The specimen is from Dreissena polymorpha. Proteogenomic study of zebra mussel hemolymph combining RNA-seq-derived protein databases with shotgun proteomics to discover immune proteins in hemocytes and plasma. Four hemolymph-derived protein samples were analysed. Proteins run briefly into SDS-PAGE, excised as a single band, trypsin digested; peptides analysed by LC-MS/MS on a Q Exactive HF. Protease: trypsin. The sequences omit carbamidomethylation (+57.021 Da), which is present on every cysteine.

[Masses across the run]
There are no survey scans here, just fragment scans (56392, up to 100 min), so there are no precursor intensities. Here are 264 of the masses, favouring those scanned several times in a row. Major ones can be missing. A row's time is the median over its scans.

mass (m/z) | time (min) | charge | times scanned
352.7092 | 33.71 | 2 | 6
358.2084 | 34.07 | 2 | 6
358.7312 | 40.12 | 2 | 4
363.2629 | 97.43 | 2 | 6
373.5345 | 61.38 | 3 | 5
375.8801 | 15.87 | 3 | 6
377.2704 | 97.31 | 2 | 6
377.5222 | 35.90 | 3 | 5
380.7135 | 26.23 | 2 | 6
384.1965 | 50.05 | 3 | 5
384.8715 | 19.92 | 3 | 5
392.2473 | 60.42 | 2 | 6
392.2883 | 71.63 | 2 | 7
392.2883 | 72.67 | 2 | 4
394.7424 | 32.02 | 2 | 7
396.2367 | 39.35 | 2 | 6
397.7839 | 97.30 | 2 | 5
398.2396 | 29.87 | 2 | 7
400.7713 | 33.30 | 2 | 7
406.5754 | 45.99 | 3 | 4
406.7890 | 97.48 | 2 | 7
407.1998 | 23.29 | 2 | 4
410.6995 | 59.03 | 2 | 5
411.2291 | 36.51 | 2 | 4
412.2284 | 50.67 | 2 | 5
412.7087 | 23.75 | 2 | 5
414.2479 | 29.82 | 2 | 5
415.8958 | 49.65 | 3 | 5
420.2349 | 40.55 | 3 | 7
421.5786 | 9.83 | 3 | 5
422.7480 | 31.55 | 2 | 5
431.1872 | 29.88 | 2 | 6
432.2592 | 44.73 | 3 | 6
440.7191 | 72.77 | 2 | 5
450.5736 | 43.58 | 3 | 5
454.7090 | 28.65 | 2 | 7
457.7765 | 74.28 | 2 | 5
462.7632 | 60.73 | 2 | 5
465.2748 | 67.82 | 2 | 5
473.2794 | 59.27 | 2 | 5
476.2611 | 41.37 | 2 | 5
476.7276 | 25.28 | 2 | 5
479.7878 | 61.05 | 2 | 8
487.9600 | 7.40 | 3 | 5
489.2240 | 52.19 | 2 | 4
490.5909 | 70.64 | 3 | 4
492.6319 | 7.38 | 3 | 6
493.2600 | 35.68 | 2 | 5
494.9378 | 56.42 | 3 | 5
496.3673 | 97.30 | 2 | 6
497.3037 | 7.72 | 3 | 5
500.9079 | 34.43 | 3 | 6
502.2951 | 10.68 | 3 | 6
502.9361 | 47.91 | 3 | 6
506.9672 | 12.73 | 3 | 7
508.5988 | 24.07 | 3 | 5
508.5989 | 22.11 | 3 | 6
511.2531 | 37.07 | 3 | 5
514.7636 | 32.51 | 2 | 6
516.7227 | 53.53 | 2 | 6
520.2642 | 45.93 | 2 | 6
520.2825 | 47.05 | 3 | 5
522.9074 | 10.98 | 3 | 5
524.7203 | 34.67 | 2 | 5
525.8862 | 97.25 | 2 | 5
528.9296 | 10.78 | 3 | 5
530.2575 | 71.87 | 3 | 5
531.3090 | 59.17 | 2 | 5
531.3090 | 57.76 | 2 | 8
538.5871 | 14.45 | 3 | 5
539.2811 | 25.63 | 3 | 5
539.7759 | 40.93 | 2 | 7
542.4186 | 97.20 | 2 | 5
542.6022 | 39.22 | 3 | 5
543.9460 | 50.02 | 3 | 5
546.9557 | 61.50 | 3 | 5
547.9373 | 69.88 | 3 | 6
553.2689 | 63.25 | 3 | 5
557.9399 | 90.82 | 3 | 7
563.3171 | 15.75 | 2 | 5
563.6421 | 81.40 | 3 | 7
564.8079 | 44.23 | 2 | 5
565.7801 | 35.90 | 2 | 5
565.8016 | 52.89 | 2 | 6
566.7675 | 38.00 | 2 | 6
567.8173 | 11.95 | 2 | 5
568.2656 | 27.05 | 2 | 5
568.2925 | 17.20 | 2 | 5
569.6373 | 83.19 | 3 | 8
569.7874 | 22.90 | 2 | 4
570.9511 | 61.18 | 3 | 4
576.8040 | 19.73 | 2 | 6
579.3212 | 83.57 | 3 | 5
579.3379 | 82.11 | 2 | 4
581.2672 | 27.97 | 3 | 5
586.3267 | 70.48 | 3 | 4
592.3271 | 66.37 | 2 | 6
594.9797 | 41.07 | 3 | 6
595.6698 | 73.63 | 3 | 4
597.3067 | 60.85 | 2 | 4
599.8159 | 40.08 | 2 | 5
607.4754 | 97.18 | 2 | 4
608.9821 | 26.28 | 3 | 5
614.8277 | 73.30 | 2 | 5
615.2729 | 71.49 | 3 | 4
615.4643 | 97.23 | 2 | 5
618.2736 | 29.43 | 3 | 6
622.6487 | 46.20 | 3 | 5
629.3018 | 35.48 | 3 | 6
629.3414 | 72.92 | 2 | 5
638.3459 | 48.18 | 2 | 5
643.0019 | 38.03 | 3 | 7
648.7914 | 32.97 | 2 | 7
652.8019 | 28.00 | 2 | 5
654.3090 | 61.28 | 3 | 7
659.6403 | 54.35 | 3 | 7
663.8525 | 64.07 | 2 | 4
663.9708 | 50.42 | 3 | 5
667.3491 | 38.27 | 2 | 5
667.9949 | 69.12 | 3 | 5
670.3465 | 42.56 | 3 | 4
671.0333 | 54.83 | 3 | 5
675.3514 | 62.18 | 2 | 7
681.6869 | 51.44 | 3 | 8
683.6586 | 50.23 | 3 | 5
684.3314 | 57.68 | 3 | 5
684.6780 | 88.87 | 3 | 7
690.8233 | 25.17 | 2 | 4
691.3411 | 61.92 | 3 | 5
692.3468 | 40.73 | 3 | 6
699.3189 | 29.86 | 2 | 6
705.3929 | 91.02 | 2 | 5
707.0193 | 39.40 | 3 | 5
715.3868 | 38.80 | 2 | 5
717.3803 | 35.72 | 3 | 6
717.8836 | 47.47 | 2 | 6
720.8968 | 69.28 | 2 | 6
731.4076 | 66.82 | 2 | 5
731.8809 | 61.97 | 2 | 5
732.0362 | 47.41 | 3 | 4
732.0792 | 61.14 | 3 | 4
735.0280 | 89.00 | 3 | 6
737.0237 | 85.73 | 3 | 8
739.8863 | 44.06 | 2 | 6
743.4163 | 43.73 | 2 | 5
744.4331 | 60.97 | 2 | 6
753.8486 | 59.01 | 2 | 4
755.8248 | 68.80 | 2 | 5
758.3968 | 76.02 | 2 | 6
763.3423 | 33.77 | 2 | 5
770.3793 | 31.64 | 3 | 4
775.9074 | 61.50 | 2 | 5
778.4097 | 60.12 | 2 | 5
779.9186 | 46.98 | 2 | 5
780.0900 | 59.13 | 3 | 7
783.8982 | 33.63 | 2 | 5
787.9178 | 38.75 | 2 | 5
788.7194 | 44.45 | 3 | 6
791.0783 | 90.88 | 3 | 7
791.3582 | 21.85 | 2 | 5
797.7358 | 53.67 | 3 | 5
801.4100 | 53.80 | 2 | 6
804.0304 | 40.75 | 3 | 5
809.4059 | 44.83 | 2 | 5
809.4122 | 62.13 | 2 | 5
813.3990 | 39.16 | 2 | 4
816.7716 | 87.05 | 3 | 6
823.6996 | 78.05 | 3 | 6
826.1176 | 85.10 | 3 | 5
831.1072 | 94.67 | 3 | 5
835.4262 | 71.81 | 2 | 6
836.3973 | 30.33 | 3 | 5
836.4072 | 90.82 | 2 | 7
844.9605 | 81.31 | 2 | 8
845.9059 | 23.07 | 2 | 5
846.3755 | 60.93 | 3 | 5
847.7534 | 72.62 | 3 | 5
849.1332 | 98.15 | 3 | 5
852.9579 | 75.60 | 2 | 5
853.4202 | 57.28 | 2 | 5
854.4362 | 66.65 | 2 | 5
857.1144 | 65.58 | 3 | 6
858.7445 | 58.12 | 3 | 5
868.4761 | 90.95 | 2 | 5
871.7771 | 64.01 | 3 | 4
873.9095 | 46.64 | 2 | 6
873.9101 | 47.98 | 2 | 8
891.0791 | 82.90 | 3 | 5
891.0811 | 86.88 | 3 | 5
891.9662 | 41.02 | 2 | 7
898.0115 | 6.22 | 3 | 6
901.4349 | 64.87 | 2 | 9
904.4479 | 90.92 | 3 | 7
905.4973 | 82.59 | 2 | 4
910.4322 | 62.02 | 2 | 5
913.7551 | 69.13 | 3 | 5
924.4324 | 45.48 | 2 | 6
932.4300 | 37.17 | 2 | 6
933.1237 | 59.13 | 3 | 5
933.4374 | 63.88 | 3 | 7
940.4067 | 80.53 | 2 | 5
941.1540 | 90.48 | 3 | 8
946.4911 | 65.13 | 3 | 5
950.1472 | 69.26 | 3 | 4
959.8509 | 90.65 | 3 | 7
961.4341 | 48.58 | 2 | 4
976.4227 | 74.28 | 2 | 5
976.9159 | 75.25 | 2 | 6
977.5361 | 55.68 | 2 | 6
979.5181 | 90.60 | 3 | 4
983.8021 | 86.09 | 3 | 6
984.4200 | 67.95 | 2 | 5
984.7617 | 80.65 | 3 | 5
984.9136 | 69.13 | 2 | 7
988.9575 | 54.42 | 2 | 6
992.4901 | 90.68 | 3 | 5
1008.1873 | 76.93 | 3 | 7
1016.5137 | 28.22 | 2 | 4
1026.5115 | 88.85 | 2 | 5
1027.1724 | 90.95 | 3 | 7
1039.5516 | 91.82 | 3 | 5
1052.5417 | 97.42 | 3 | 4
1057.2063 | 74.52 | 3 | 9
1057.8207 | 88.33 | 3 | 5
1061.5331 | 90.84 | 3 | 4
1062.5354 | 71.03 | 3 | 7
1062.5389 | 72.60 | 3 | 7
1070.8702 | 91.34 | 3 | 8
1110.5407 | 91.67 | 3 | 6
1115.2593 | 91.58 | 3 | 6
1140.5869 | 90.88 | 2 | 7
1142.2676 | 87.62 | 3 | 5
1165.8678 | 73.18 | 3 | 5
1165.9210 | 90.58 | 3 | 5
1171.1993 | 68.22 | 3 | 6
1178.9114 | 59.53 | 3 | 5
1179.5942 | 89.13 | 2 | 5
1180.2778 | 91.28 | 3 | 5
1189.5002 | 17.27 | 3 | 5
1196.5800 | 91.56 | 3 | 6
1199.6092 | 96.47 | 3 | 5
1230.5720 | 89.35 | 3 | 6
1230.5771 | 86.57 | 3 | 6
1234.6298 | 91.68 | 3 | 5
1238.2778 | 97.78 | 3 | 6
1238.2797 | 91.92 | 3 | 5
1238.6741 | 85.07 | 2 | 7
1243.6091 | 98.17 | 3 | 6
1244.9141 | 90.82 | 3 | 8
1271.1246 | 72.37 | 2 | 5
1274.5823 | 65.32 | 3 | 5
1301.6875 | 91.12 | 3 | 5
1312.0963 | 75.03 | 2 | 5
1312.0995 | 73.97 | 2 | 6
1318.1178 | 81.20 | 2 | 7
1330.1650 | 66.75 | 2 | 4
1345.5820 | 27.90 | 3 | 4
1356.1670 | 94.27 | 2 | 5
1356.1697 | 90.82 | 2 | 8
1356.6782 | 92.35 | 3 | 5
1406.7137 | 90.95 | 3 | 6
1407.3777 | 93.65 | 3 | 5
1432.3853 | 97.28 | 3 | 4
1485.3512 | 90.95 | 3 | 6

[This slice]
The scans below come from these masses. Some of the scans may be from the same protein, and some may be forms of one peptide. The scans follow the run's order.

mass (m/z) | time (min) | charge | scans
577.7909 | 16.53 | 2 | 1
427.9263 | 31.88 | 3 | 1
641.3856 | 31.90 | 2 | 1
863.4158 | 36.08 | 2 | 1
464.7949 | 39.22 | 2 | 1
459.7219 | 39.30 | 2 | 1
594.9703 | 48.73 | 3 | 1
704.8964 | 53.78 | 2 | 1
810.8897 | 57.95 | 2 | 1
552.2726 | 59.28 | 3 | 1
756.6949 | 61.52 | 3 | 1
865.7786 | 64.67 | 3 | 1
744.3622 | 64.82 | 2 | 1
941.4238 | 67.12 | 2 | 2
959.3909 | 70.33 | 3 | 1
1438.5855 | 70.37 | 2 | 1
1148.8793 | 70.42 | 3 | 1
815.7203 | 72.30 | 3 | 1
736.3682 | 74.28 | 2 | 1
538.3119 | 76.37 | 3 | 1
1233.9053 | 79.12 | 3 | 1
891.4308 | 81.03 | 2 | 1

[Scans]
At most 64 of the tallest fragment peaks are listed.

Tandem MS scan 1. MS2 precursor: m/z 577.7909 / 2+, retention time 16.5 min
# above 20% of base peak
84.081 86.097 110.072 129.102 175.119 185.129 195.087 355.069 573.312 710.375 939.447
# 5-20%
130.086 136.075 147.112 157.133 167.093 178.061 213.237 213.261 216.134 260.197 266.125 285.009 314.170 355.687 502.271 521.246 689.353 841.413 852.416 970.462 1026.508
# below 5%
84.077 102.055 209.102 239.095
Plausible peptides:
1. LAEMHAAQQR (0.99)
Source protein: Phosducin domain-containing protein (DPMN_191013, A0A9D3Y3Y9)
Fragment annotation: 86.097 imm(L/I); 102.055 imm(E); 110.072 imm(H); 157.133 a(2)+; 175.119 y(1)+; 185.129 b(2)+; 209.102 internal HA; 314.170 b(3)+; 355.687 y(6)++; 502.271 y(4)+; 521.246 y(9)++; 573.312 y(5)+; 710.375 y(6)+; 841.413 y(7)+; 852.416 b(8)+; 970.462 y(8)+

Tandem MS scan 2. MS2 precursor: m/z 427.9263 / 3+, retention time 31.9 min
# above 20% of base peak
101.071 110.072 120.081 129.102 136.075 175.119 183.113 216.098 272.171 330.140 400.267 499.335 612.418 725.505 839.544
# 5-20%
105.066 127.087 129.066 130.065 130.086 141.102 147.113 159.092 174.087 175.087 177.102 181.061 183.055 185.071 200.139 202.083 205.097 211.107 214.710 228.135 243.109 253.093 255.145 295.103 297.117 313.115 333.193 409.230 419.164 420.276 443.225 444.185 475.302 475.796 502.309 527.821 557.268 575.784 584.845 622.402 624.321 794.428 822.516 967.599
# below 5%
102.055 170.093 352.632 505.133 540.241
Plausible peptides:
1. INSQNIIVKPR (0.99)
Source protein: Speckle targeted PIP5K1A-regulated poly(A) polymerase (DPMN_106336, A0A9D4K4Y5)
Fragment annotation: 101.071 imm(Q); 174.087 internal NS-CO; 175.119 y(1)+; 200.139 a(2)+; 202.083 internal NS; 211.107 b(2)-NH3+; 216.098 internal SQ; 228.135 b(2)+; 243.109 internal QN; 255.145 y(2)-NH3+; 272.171 y(2)+; 330.140 internal NSQ; 400.267 y(3)+; 420.276 y(7)++; 443.225 b(4)+; 444.185 internal NSQN; 475.796 y(8)-NH3++; 499.335 y(4)+; 527.821 y(9)++; 540.241 b(5)-NH3+; 557.268 b(5)+; 584.845 y(10)++; 612.418 y(5)+; 725.505 y(6)+; 822.516 y(7)-NH3+; 839.544 y(7)+; 967.599 y(8)+

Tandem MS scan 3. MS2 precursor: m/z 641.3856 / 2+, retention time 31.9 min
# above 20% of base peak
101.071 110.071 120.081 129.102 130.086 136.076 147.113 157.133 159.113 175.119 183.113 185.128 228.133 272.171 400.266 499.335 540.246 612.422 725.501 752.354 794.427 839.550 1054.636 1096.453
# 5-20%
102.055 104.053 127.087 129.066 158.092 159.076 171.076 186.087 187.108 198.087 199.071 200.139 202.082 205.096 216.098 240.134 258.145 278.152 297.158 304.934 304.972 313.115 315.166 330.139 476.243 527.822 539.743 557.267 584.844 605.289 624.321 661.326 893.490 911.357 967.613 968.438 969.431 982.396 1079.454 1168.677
Same neutral mass as scan 2, at another charge and at about the same time. Recurring here: that scan's y(3)+, y(4)+, y(5)+, y(6)+, y(7)+, y(8)+, y(9)++ and y(10)++.
Plausible peptides:
1. INSQNIIVKPR (0.99)
Source protein: Speckle targeted PIP5K1A-regulated poly(A) polymerase (DPMN_106336, A0A9D4K4Y5)
Fragment annotation: 101.071 imm(Q); 158.092 y(1)-NH3+; 175.119 y(1)+; 200.139 a(2)+; 228.133 b(2)+; 272.171 y(2)+; 297.158 b(3)-H2O+; 315.166 b(3)+; 330.139 internal NSQ; 400.266 y(3)+; 499.335 y(4)+; 527.822 y(9)++; 540.246 b(5)-NH3+; 557.267 b(5)+; 584.844 y(10)++; 612.422 y(5)+; 725.501 y(6)+; 839.550 y(7)+; 967.613 y(8)+; 1054.636 y(9)+; 1168.677 y(10)+

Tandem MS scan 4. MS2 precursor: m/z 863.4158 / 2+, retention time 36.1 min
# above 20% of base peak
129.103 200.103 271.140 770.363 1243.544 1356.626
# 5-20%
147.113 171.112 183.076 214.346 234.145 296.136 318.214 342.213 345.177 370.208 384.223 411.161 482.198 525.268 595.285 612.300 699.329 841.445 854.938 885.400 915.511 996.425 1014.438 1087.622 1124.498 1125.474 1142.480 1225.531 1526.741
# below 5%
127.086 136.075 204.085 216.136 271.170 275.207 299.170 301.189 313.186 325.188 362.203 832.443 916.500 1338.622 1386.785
Plausible peptides:
1. AQAVLTQEDASSYQSK (0.99)
Source protein: RH1 domain-containing protein (DPMN_107133, A0A9D4K6K6)
Fragment annotation: 129.103 y(1)-H2O+; 136.075 imm(Y); 147.113 y(1)+; 171.112 internal AV; 183.076 b(2)-NH3+; 200.103 b(2)+; 216.136 y(2)-H2O+; 234.145 y(2)+; 271.140 b(3)+; 299.170 internal QAV; 342.213 a(4)+; 345.177 y(3)-NH3+; 362.203 y(3)+; 370.208 b(4)+; 525.268 y(4)+; 612.300 y(5)+; 699.329 y(6)+; 770.363 y(7)+; 841.445 b(8)+; 885.400 y(8)+; 996.425 y(9)-H2O+; 1014.438 y(9)+; 1125.474 y(10)-NH3+; 1225.531 y(11)-H2O+; 1243.544 y(11)+; 1338.622 y(12)-H2O+; 1356.626 y(12)+; 1526.741 y(14)+

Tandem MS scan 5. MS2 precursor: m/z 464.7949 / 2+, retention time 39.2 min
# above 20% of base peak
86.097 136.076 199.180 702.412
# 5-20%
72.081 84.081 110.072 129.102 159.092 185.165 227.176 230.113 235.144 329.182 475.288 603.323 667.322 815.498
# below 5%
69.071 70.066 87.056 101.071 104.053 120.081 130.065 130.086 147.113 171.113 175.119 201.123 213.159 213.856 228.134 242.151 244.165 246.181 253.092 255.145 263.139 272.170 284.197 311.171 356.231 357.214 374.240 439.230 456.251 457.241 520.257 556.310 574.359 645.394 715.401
Plausible peptides:
1. ILGAVTQVK (0.99)
Source protein: Counting factor associated protein D (DPMN_137614, A0A9D4JHU1)
Fragment annotation: 72.081 imm(V); 84.081 imm(K-NH3); 86.097 imm(L/I); 101.071 imm(Q); 129.102 y(1)-H2O+; 130.086 y(1)-NH3+; 147.113 y(1)+; 171.113 internal LG; 199.180 a(2)+; 201.123 internal VT; 227.176 b(2)+; 228.134 internal QV; 230.113 internal TQ; 242.151 internal LGA; 246.181 y(2)+; 284.197 b(3)+; 311.171 internal VTQ-H2O; 329.182 internal VTQ; 356.231 y(3)-H2O+; 357.214 y(3)-NH3+; 374.240 y(3)+; 475.288 y(4)+; 574.359 y(5)+; 645.394 y(6)+; 702.412 y(7)+; 815.498 y(8)+

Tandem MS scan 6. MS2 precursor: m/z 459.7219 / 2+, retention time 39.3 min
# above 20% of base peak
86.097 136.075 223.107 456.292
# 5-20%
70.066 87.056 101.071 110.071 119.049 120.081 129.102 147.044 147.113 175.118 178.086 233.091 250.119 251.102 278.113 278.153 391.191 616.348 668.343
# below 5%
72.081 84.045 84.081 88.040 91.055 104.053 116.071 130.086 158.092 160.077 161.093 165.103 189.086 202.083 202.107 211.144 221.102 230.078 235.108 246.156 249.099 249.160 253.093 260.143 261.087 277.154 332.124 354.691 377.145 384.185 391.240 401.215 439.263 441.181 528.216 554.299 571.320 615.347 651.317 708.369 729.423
Plausible peptides:
1. SYNYIMK (0.99)
Source protein: Counting factor associated protein D (DPMN_137614, A0A9D4JHU1)
Fragment annotation: 84.081 imm(K-NH3); 86.097 imm(L/I); 87.056 imm(N); 104.053 imm(M); 129.102 y(1)-H2O+; 130.086 y(1)-NH3+; 136.075 imm(Y); 147.113 y(1)+; 223.107 a(2)+; 233.091 b(2)-H2O+; 249.160 internal YI-CO; 250.119 internal YN-CO; 251.102 b(2)+; 260.143 y(2)-H2O+; 277.154 internal YI; 278.113 internal YN; 278.153 y(2)+; 391.240 y(3)+; 554.299 y(4)+; 651.317 y(5)-NH3+; 668.343 y(5)+

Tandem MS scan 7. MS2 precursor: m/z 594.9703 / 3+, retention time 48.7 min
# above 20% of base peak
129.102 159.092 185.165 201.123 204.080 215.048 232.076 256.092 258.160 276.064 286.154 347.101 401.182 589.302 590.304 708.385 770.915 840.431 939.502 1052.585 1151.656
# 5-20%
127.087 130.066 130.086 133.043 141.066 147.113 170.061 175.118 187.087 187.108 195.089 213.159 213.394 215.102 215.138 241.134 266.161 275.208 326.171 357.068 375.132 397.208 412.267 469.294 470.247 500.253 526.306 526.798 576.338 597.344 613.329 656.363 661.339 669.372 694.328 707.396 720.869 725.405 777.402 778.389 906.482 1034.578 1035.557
Plausible peptides:
1. ACDVWVLVDQQGHKK (0.99)
Source protein: Counting factor associated protein D (DPMN_137614, A0A9D4JHU1)
Fragment annotation: 129.102 y(1)-H2O+; 130.086 y(1)-NH3+; 133.043 imm(C(cam)); 147.113 y(1)+; 159.092 imm(W); 185.165 internal VL-CO; 187.108 internal DV-CO; 195.089 internal GH; 204.080 a(2)+; 213.159 internal VL; 215.102 internal DV; 232.076 b(2)+; 258.160 internal VW-CO; 266.161 internal HK; 275.208 y(2)+; 276.064 internal CD; 286.154 internal VW; 347.101 b(3)+; 375.132 internal CDV; 401.182 internal DVW; 412.267 y(3)+; 469.294 y(4)+; 500.253 internal DVWV; 526.798 y(9)++; 576.338 y(10)++; 589.302 prec-NH3+++; 597.344 y(5)+; 669.372 y(11)++; 708.385 y(6)-NH3+; 725.405 y(6)+; 840.431 y(7)+; 939.502 y(8)+; 1034.578 y(9)-H2O+; 1035.557 y(9)-NH3+; 1052.585 y(9)+; 1151.656 y(10)+

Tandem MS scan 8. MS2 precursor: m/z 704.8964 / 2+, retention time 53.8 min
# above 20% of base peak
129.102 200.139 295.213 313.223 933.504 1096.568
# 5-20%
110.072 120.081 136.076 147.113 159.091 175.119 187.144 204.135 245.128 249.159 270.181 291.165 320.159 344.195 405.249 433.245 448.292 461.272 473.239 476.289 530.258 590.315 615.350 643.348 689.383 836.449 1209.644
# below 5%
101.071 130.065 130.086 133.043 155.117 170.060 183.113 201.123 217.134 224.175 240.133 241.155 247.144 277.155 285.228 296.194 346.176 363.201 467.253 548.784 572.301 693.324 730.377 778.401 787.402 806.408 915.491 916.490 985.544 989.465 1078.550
Plausible peptides:
1. AKIYPFVEGISGK (0.99)
Source protein: Chloride intracellular channel (DPMN_043868, A0A9D4D3I0)
Fragment annotation: 120.081 imm(F); 129.102 y(1)-H2O+; 130.086 y(1)-NH3+; 136.076 imm(Y); 147.113 y(1)+; 183.113 b(2)-NH3+; 200.139 b(2)+; 201.123 internal IS; 204.135 y(2)+; 217.134 internal PF-CO; 245.128 internal PF; 247.144 internal FV; 249.159 internal IY-CO; 277.155 internal IY; 285.228 a(3)+; 291.165 y(3)+; 295.213 b(3)-H2O+; 296.194 b(3)-NH3+; 313.223 b(3)+; 344.195 internal PFV; 405.249 internal KIY; 448.292 a(4)+; 461.272 y(5)+; 467.253 y(9)++; 473.239 internal PFVE; 476.289 b(4)+; 530.258 internal PFVEG; 548.784 y(10)++; 572.301 y(6)-H2O+; 590.315 y(6)+; 643.348 internal PFVEGI; 689.383 y(7)+; 836.449 y(8)+; 915.491 y(9)-H2O+; 916.490 y(9)-H2O+ M+1; 933.504 y(9)+; 1078.550 y(10)-H2O+; 1096.568 y(10)+; 1209.644 y(11)+

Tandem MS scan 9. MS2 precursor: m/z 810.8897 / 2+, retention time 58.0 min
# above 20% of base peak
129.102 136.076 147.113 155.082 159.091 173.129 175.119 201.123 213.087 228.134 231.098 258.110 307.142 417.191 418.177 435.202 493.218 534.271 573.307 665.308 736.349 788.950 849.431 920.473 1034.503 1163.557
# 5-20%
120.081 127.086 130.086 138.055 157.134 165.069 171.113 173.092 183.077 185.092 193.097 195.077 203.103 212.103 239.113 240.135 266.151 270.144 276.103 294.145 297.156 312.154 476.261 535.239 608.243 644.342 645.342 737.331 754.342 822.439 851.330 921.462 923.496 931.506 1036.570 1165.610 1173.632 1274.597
Plausible peptides:
1. ETVQENALAMVQCK (0.99)
Source protein: ATPase V1 complex subunit H C-terminal domain-containing protein (DPMN_183171, A0A9D4I3D5)
Fragment annotation: 129.102 y(1)-H2O+; 130.086 y(1)-NH3+; 147.113 y(1)+; 203.103 a(2)+; 213.087 b(2)-H2O+; 231.098 b(2)+; 307.142 y(2)+; 312.154 b(3)-H2O+; 417.191 y(3)-H2O+; 418.177 y(3)-NH3+; 435.202 y(3)+; 534.271 y(4)+; 665.308 y(5)+; 736.349 y(6)+; 754.342 b(7)-H2O+; 849.431 y(7)+; 920.473 y(8)+; 1034.503 y(9)+; 1163.557 y(10)+; 1274.597 y(11)-NH3+

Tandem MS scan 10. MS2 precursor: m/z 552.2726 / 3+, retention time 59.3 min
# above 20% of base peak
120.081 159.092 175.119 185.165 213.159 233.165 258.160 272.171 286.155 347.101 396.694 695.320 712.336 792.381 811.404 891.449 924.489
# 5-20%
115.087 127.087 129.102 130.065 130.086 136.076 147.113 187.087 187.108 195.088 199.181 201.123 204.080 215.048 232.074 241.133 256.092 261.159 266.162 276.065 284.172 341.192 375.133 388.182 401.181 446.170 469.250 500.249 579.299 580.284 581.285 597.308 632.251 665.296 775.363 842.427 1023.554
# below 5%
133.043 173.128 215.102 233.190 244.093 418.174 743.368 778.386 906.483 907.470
Against scan 7, this peptide measures about 128.09 Da lighter. The peaks in common include scan 7's b(2)+, b(3)+ and y(1)+. Moved by the same mass: scan 7's y(3)+ to 284.172 (y(2)+ here), y(4)+ to 341.192 (y(3)+ here), y(5)+ to 469.250 (y(4)+ here), y(6)+ to 597.308 (y(5)+ here), y(7)+ to 712.336 (y(6)+ here).
Plausible peptides:
1. ACDVWVLVDQQGHK (0.99)
Source protein: Counting factor associated protein D (DPMN_137614, A0A9D4JHU1)
Fragment annotation: 129.102 y(1)-H2O+; 130.086 y(1)-NH3+; 133.043 imm(C(cam)); 147.113 y(1)+; 159.092 imm(W); 204.080 a(2)+; 232.074 b(2)+; 266.162 y(2)-H2O+; 284.172 y(2)+; 341.192 y(3)+; 347.101 b(3)+; 375.133 internal CDV; 401.181 internal DVW; 418.174 a(4)+; 446.170 b(4)+; 469.250 y(4)+; 500.249 internal DVWV; 580.284 y(5)-NH3+; 597.308 y(5)+; 632.251 b(5)+; 712.336 y(6)+; 792.381 y(13)++; 811.404 y(7)+; 906.483 y(8)-H2O+; 907.470 y(8)-NH3+; 924.489 y(8)+; 1023.554 y(9)+

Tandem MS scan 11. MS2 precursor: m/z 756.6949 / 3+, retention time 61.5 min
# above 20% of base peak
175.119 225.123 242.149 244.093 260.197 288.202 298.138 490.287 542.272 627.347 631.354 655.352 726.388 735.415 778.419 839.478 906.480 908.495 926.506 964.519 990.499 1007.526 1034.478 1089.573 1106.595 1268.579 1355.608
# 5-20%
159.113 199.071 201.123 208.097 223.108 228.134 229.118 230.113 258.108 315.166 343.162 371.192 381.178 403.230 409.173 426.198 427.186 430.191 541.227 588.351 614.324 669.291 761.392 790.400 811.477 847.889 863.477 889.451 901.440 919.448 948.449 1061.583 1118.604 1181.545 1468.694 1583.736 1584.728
Plausible peptides:
1. LQESVQDLSSFDEYHTEIK (0.99)
Source protein: ATPase V1 complex subunit H C-terminal domain-containing protein (DPMN_183171, A0A9D4I3D5)
Fragment annotation: 225.123 b(2)-NH3+; 242.149 b(2)+; 260.197 y(2)+; 315.166 internal SVQ; 343.162 internal VQD; 371.192 b(3)+; 430.191 internal SVQD; 490.287 y(4)+; 627.347 y(5)+; 901.440 y(7)-H2O+; 919.448 y(7)+; 1034.478 y(8)+; 1181.545 y(9)+; 1268.579 y(10)+; 1355.608 y(11)+; 1468.694 y(12)+

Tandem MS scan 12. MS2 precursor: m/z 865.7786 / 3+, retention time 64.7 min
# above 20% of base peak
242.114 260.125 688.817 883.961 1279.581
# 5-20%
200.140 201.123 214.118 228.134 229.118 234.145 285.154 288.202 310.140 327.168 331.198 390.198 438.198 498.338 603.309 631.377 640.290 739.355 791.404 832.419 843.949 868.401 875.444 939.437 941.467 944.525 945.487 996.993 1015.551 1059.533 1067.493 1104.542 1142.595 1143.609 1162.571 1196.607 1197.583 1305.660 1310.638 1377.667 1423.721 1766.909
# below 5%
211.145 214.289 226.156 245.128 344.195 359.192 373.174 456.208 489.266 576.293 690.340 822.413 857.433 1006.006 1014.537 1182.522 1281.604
Plausible peptides:
1. TSAVNIQDPFVLNHNITQNVNEK (0.99)
Source protein: Speckle targeted PIP5K1A-regulated poly(A) polymerase (DPMN_106336, A0A9D4K4Y5)
Fragment annotation: 242.114 b(3)-H2O+; 260.125 b(3)+; 285.154 internal AVN; 331.198 a(4)+; 344.195 internal PFV; 359.192 b(4)+; 373.174 y(3)-NH3+; 390.198 y(3)+; 456.208 b(5)-NH3+; 489.266 y(4)+; 603.309 y(5)+; 832.419 y(7)+; 875.444 y(15)-NH3++; 883.961 y(15)++; 941.467 y(16)++; 945.487 y(8)+; 996.993 b(18)++; 1059.533 y(9)+; 1196.607 y(10)+; 1310.638 y(11)+; 1423.721 y(12)+; 1766.909 y(15)+

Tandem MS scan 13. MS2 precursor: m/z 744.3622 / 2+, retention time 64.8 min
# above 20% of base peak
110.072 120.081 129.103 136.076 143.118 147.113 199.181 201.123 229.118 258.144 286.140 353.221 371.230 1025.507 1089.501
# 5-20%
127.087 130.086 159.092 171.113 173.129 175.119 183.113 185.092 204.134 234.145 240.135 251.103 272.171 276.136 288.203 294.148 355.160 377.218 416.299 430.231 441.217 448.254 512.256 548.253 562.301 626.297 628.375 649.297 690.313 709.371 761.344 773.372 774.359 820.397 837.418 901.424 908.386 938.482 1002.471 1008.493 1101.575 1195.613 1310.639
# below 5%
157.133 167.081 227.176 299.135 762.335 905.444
Plausible peptides:
1. IDGISTQFNAFM(ox)K (0.99)
Source protein: Chloride intracellular channel (DPMN_043868, A0A9D4D3I0)
Fragment annotation: 120.081 imm(F); 129.103 y(1)-H2O+; 130.086 y(1)-NH3+; 147.113 y(1)+; 201.123 a(2)+; 229.118 b(2)+; 258.144 a(3)+; 276.136 y(2)-H2O+; 286.140 b(3)+; 294.148 y(2)+; 377.218 y(3)-CH4SO+; 430.231 internal ISTQ; 441.217 y(3)+; 448.254 y(4)-CH4SO+; 512.256 y(4)+; 562.301 y(5)-CH4SO+; 626.297 y(5)+; 709.371 y(6)-CH4SO+; 773.372 y(6)+; 901.424 y(7)+; 1002.471 y(8)+; 1025.507 y(9)-CH4SO+; 1089.501 y(9)+; 1195.613 y(11)-CH4SO+; 1310.639 y(12)-CH4SO+

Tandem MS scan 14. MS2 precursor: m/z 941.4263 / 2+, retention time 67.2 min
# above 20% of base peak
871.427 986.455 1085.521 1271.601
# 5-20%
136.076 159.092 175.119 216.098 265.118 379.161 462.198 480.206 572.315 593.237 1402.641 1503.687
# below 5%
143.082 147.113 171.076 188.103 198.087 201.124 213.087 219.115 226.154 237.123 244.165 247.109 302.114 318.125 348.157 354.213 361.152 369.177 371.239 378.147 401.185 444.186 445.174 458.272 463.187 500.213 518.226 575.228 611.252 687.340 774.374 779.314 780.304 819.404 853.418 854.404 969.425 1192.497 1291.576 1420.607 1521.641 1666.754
Plausible peptides:
1. NTYTMWVDPSDNSPVR (0.99)
Source protein: Counting factor associated protein D (DPMN_137614, A0A9D4JHU1)
Fragment annotation: 136.076 imm(Y); 159.092 imm(W); 175.119 y(1)+; 188.103 a(2)+; 198.087 b(2)-H2O+; 213.087 internal DP; 216.098 b(2)+; 237.123 internal TY-CO; 247.109 internal TY-H2O; 265.118 internal TY; 318.125 internal MW; 354.213 y(3)-NH3+; 361.152 b(3)-H2O+; 371.239 y(3)+; 379.161 b(3)+; 401.185 internal WVD; 458.272 y(4)+; 462.198 b(4)-H2O+; 463.187 b(4)-NH3+; 480.206 b(4)+; 572.315 y(5)+; 593.237 b(5)-H2O+; 611.252 b(5)+; 687.340 y(6)+; 774.374 y(7)+; 779.314 b(6)-H2O+; 780.304 b(6)-NH3+; 853.418 y(8)-H2O+; 854.404 y(8)-NH3+; 871.427 y(8)+; 969.425 y(9)-NH3+; 986.455 y(9)+; 1085.521 y(10)+; 1271.601 y(11)+; 1402.641 y(12)+; 1503.687 y(13)+; 1666.754 y(14)+

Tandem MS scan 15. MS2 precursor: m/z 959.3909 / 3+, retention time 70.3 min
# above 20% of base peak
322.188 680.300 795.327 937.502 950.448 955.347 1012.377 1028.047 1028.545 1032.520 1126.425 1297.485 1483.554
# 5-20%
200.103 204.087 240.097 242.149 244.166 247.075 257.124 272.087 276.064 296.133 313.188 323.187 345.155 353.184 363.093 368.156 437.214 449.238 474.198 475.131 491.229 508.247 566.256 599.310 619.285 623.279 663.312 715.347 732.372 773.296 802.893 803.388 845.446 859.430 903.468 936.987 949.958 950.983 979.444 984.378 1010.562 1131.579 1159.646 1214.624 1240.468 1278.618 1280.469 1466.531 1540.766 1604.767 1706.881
Plausible peptides:
1. FSQQQLIDCSWGEGNNGCDGGEDFR (0.99)
Source protein: Counting factor associated protein D (DPMN_137614, A0A9D4JHU1)
Fragment annotation: 242.149 internal QL; 257.124 internal QQ; 276.064 internal DC; 322.188 y(2)+; 345.155 b(3)-H2O+; 437.214 y(3)+; 474.198 b(4)-NH3+; 491.229 b(4)+; 566.256 y(4)+; 619.285 b(5)+; 623.279 y(5)+; 680.300 y(6)+; 715.347 b(6)-NH3+; 732.372 b(6)+; 795.327 y(7)+; 845.446 b(7)+; 955.347 y(8)+; 1012.377 y(9)+; 1126.425 y(10)+; 1240.468 y(11)+; 1280.469 y(12)-NH3+; 1297.485 y(12)+; 1466.531 y(14)-NH3+; 1483.554 y(14)+

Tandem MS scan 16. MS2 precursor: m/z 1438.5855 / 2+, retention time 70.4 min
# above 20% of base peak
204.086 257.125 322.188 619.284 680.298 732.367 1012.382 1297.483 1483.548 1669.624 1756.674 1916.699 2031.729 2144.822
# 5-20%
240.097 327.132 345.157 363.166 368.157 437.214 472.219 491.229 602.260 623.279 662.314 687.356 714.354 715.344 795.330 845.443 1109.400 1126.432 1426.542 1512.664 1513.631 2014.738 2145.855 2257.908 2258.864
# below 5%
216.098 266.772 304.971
The same neutral mass as scan 15, at another charge and at about the same time. The peaks in common include that scan's y(3)+, y(5)+, y(6)+, y(7)+, y(9)+, y(10)+, y(12)+ and y(14)+.
Plausible peptides:
1. FSQQQLIDCSWGEGNNGCDGGEDFR (0.99)
Source protein: Counting factor associated protein D (DPMN_137614, A0A9D4JHU1)
Fragment annotation: 216.098 internal SQ; 257.125 internal QQ; 322.188 y(2)+; 345.157 b(3)-H2O+; 363.166 b(3)+; 437.214 y(3)+; 472.219 internal SQQQ; 491.229 b(4)+; 602.260 b(5)-NH3+; 619.284 b(5)+; 623.279 y(5)+; 680.298 y(6)+; 714.354 b(6)-H2O+; 715.344 b(6)-NH3+; 732.367 b(6)+; 795.330 y(7)+; 845.443 b(7)+; 1012.382 y(9)+; 1109.400 y(10)-NH3+; 1126.432 y(10)+; 1297.483 y(12)+; 1426.542 y(13)+; 1483.548 y(14)+; 1669.624 y(15)+; 1756.674 y(16)+; 1916.699 y(17)+; 2031.729 y(18)+; 2144.822 y(19)+; 2257.908 y(20)+

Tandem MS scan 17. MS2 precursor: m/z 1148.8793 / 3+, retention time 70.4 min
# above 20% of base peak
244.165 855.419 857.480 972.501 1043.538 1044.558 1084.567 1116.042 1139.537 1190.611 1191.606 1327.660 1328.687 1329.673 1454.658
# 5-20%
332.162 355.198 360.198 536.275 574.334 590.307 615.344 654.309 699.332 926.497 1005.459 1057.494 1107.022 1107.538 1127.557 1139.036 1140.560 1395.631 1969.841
Plausible peptides:
1. M(ox)AIANHGPISVGIDASHTSLSFYSDGVYYEPK as its M+2 isotope (0.80)
2. M(ox)AIAN(deam)HGPISVGIDASHTSLSFYSDGVYYEPK as its M+1 isotope (0.10)
Source protein: Counting factor associated protein D (DPMN_137614, A0A9D4JHU1)
Fragment annotation (first sequence): 244.165 y(2)+; 332.162 b(3)+; 355.198 y(3)-H2O+; 536.275 y(4)+; 590.307 b(6)-CH4SO+; 654.309 b(6)+; 699.332 y(5)+; 855.419 y(7)+; 1057.494 y(9)+; 1454.658 y(12)+

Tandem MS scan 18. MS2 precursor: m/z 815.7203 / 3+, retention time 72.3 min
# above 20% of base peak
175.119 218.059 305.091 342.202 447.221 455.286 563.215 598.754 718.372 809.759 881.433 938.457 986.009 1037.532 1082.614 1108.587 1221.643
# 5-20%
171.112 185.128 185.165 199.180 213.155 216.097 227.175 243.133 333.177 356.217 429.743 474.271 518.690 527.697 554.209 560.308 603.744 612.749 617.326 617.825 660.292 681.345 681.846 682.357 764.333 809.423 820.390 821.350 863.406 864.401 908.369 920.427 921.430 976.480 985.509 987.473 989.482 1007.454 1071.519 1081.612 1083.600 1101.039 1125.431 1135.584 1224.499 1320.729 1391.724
Plausible peptides:
1. CGSGPDDLDHAVLAVGYGTLNGEK (0.99)
Source protein: Counting factor associated protein D (DPMN_137614, A0A9D4JHU1)
Fragment annotation: 171.112 internal AV; 185.128 internal LA; 218.059 b(2)+; 305.091 b(3)+; 333.177 y(3)+; 447.221 y(4)+; 518.690 b(10)-H2O++; 527.697 b(10)++; 554.209 b(11)-H2O++; 560.308 y(5)+; 563.215 b(11)++; 603.744 b(12)-H2O++; 612.749 b(12)++; 660.292 b(13)-H2O++; 718.372 y(7)+; 864.401 b(17)++; 881.433 y(8)+; 921.430 y(9)-NH3+; 938.457 y(9)+; 1037.532 y(10)+; 1125.431 b(11)+; 1221.643 y(12)+; 1224.499 b(12)+; 1320.729 y(13)+

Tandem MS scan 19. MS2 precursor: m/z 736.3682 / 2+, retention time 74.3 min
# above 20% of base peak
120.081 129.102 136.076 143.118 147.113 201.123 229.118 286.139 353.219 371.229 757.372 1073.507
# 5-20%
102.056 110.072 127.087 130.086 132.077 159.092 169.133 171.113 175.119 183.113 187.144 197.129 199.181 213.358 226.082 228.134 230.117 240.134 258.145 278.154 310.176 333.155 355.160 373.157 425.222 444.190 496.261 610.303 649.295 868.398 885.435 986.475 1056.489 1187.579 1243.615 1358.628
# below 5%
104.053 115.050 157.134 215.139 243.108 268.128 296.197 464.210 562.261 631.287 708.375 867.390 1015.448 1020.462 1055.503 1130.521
Relative to scan 13, the neutral mass is about 15.99 Da lighter. Recurring here: that scan's b(2)+, b(3)+ and y(1)+. Shifted by that mass: scan 13's y(2)+ to 278.154, y(3)+ to 425.222, y(4)+ to 496.261, y(5)+ to 610.303, y(6)+ to 757.372.
Plausible peptides:
1. IDGISTQFNAFMK (0.99)
Source protein: Chloride intracellular channel (DPMN_043868, A0A9D4D3I0)
Fragment annotation: 104.053 imm(M); 120.081 imm(F); 129.102 y(1)-H2O+; 130.086 y(1)-NH3+; 143.118 internal GI-CO; 147.113 y(1)+; 171.113 internal GI; 201.123 a(2)+; 229.118 b(2)+; 258.145 a(3)+; 268.128 b(3)-H2O+; 278.154 y(2)+; 286.139 b(3)+; 333.155 internal FNA; 425.222 y(3)+; 496.261 y(4)+; 610.303 y(5)+; 757.372 y(6)+; 868.398 y(7)-NH3+; 885.435 y(7)+; 986.475 y(8)+; 1055.503 y(9)-H2O+; 1056.489 y(9)-NH3+; 1073.507 y(9)+; 1243.615 y(11)+; 1358.628 y(12)+

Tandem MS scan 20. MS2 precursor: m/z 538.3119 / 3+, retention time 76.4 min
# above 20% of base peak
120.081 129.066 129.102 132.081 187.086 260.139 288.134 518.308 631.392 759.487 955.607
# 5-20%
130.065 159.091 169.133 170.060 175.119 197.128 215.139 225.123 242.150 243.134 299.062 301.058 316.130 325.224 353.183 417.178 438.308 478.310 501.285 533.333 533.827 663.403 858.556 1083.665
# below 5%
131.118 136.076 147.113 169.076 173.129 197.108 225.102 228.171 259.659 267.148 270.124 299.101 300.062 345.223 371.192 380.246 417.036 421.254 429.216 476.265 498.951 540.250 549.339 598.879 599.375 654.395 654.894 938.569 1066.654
Plausible peptides:
1. TWELQPVKLPFVR (0.99)
Source protein: Speckle targeted PIP5K1A-regulated poly(A) polymerase (DPMN_106336, A0A9D4K4Y5)
Fragment annotation: 120.081 imm(F); 159.091 imm(W); 169.133 internal PV-CO; 175.119 y(1)+; 197.128 internal PV; 215.139 internal EL-CO; 225.123 internal EL-H2O; 228.171 internal VK; 242.150 internal LQ; 243.134 internal EL; 259.659 y(4)++; 260.139 a(2)+; 270.124 b(2)-H2O+; 288.134 b(2)+; 316.130 internal WE; 325.224 internal PVK; 353.183 internal ELQ-H2O; 371.192 internal ELQ; 380.246 y(6)++; 417.178 b(3)+; 421.254 y(3)+; 429.216 internal WEL; 438.308 internal PVKL; 478.310 y(8)++; 501.285 y(4)-NH3+; 518.308 y(4)+; 533.827 y(9)-NH3++; 598.879 y(10)++; 599.375 y(10)++ M+1; 631.392 y(5)+; 654.395 y(11)-H2O++; 654.894 y(11)-H2O++ M+1; 663.403 y(11)++; 759.487 y(6)+; 858.556 y(7)+; 955.607 y(8)+; 1083.665 y(9)+

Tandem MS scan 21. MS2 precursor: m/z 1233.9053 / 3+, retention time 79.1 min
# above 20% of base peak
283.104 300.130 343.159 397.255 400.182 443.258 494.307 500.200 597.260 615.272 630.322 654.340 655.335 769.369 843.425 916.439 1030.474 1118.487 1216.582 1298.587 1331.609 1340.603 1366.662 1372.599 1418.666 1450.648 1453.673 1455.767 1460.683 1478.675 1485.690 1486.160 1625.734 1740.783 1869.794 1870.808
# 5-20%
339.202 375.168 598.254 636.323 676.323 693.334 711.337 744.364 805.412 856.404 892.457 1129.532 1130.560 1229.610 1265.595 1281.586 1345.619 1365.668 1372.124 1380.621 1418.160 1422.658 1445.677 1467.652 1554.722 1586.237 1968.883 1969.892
Plausible peptides:
1. DINGQSIAGVM(ox)PESADKVEDFFDSVNFDCPHLK as its M+2 isotope (0.99)
Source protein: Chloride intracellular channel (DPMN_043868, A0A9D4D3I0)
Fragment annotation: 300.130 internal NGQ; 343.159 b(3)+; 375.168 internal AGVM(ox); 397.255 y(3)+; 400.182 b(4)+; 494.307 y(4)+; 500.200 internal PESAD; 597.260 b(6)-H2O+; 598.254 b(6)-NH3+; 615.272 b(6)+; 654.340 y(5)+; 711.337 b(7)-NH3+; 769.369 y(6)+; 856.404 b(9)+; 916.439 y(7)+; 1030.474 y(8)+; 1129.532 y(9)+; 1216.582 y(10)+; 1298.587 y(22)++; 1331.609 y(11)+; 1372.124 y(23)++; 1453.673 y(26)-CH4SO++; 1460.683 y(12)-H2O+; 1478.675 y(12)+; 1485.690 y(26)++; 1625.734 y(13)+; 1740.783 y(14)+; 1869.794 y(15)+; 1870.808 y(15)+ M+1; 1968.883 y(16)+; 1969.892 y(16)+ M+1

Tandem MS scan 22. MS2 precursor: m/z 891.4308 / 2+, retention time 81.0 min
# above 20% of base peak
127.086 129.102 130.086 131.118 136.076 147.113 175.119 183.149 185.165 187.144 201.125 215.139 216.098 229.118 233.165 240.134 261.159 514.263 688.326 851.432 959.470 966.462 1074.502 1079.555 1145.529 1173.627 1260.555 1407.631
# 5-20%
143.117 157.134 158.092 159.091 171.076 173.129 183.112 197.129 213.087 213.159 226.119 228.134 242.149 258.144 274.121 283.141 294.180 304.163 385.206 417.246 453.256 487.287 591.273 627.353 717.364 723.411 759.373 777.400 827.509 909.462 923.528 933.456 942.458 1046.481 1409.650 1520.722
Plausible peptides:
1. LFIFDADNQNWIER as its M+1 isotope (0.90)
Source protein: RanBD1 domain-containing protein (DPMN_083768, A0A9D3Y9J2)
Fragment annotation: 158.092 y(1)-NH3+; 159.091 imm(W); 175.119 y(1)+; 233.165 a(2)+; 261.159 b(2)+; 304.163 y(2)+; 417.246 y(3)+; 717.364 y(5)+; 942.458 y(7)-NH3+; 959.470 y(7)+; 1046.481 b(9)-H2O+; 1074.502 y(8)+; 1145.529 y(9)+; 1260.555 y(10)+; 1407.631 y(11)+; 1520.722 y(12)+

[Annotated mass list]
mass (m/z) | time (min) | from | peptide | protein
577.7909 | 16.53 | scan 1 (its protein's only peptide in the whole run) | LAEMHAAQQR | Phosducin domain-containing protein (A0A9D3Y3Y9) (rests on one peptide)
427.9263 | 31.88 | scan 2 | INSQNIIVKPR | Speckle targeted PIP5K1A-regulated poly(A) polymerase (A0A9D4K4Y5)
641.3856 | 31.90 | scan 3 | INSQNIIVKPR | Speckle targeted PIP5K1A-regulated poly(A) polymerase (A0A9D4K4Y5)
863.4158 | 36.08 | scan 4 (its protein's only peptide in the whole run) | AQAVLTQEDASSYQSK | RH1 domain-containing protein (A0A9D4K6K6) (rests on one peptide)
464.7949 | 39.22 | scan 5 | ILGAVTQVK | Counting factor associated protein D (A0A9D4JHU1)
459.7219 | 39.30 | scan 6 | SYNYIMK | Counting factor associated protein D (A0A9D4JHU1)
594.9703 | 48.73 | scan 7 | ACDVWVLVDQQGHKK | Counting factor associated protein D (A0A9D4JHU1)
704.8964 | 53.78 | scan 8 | AKIYPFVEGISGK | Chloride intracellular channel (A0A9D4D3I0)
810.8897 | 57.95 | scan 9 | ETVQENALAMVQCK | ATPase V1 complex subunit H C-terminal domain-containing protein (A0A9D4I3D5)
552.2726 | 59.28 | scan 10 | ACDVWVLVDQQGHK | Counting factor associated protein D (A0A9D4JHU1)
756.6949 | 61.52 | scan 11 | LQESVQDLSSFDEYHTEIK | ATPase V1 complex subunit H C-terminal domain-containing protein (A0A9D4I3D5)
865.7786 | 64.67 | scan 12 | TSAVNIQDPFVLNHNITQNVNEK | Speckle targeted PIP5K1A-regulated poly(A) polymerase (A0A9D4K4Y5)
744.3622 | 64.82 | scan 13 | IDGISTQFNAFM(ox)K | Chloride intracellular channel (A0A9D4D3I0)
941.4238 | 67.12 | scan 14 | NTYTMWVDPSDNSPVR | Counting factor associated protein D (A0A9D4JHU1)
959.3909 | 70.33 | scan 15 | FSQQQLIDCSWGEGNNGCDGGEDFR | Counting factor associated protein D (A0A9D4JHU1)
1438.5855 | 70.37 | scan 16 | FSQQQLIDCSWGEGNNGCDGGEDFR | Counting factor associated protein D (A0A9D4JHU1)
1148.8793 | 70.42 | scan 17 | M(ox)AIANHGPISVGIDASHTSLSFYSDGVYYEPK as its M+2 isotope (uncertain) | Counting factor associated protein D (A0A9D4JHU1)
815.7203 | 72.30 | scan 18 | CGSGPDDLDHAVLAVGYGTLNGEK | Counting factor associated protein D (A0A9D4JHU1)
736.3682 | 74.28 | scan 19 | IDGISTQFNAFMK | Chloride intracellular channel (A0A9D4D3I0)
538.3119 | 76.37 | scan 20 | TWELQPVKLPFVR | Speckle targeted PIP5K1A-regulated poly(A) polymerase (A0A9D4K4Y5)
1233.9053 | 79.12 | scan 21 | DINGQSIAGVM(ox)PESADKVEDFFDSVNFDCPHLK as its M+2 isotope | Chloride intracellular channel (A0A9D4D3I0)
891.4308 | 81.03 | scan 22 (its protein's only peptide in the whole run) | LFIFDADNQNWIER as its M+1 isotope | RanBD1 domain-containing protein (A0A9D3Y9J2) (rests on one peptide)

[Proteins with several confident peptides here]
- Scans 2, 3, 12 and 20: 3 peptides of Speckle targeted PIP5K1A-regulated poly(A) polymerase (DPMN_106336, A0A9D4K4Y5). These scans cover residues 107-117, 296-308 and 538-560 of its 606 residues.
- Scans 5, 6, 7, 10, 14, 15, 16, 17 and 18: 8 peptides of Counting factor associated protein D (DPMN_137614, A0A9D4JHU1). These scans cover residues 145-175, 342-350, 381-412 and 459-514 of its 553 residues.
- Scans 8, 13, 19 and 21: 3 peptides of Chloride intracellular channel (DPMN_043868, A0A9D4D3I0). These scans cover residues 82-127 and 140-152 of its 303 residues.
- Scans 9 and 11: 2 peptides of ATPase V1 complex subunit H C-terminal domain-containing protein (DPMN_183171, A0A9D4I3D5). These scans cover residues 353-366 and 395-413 of its 540 residues.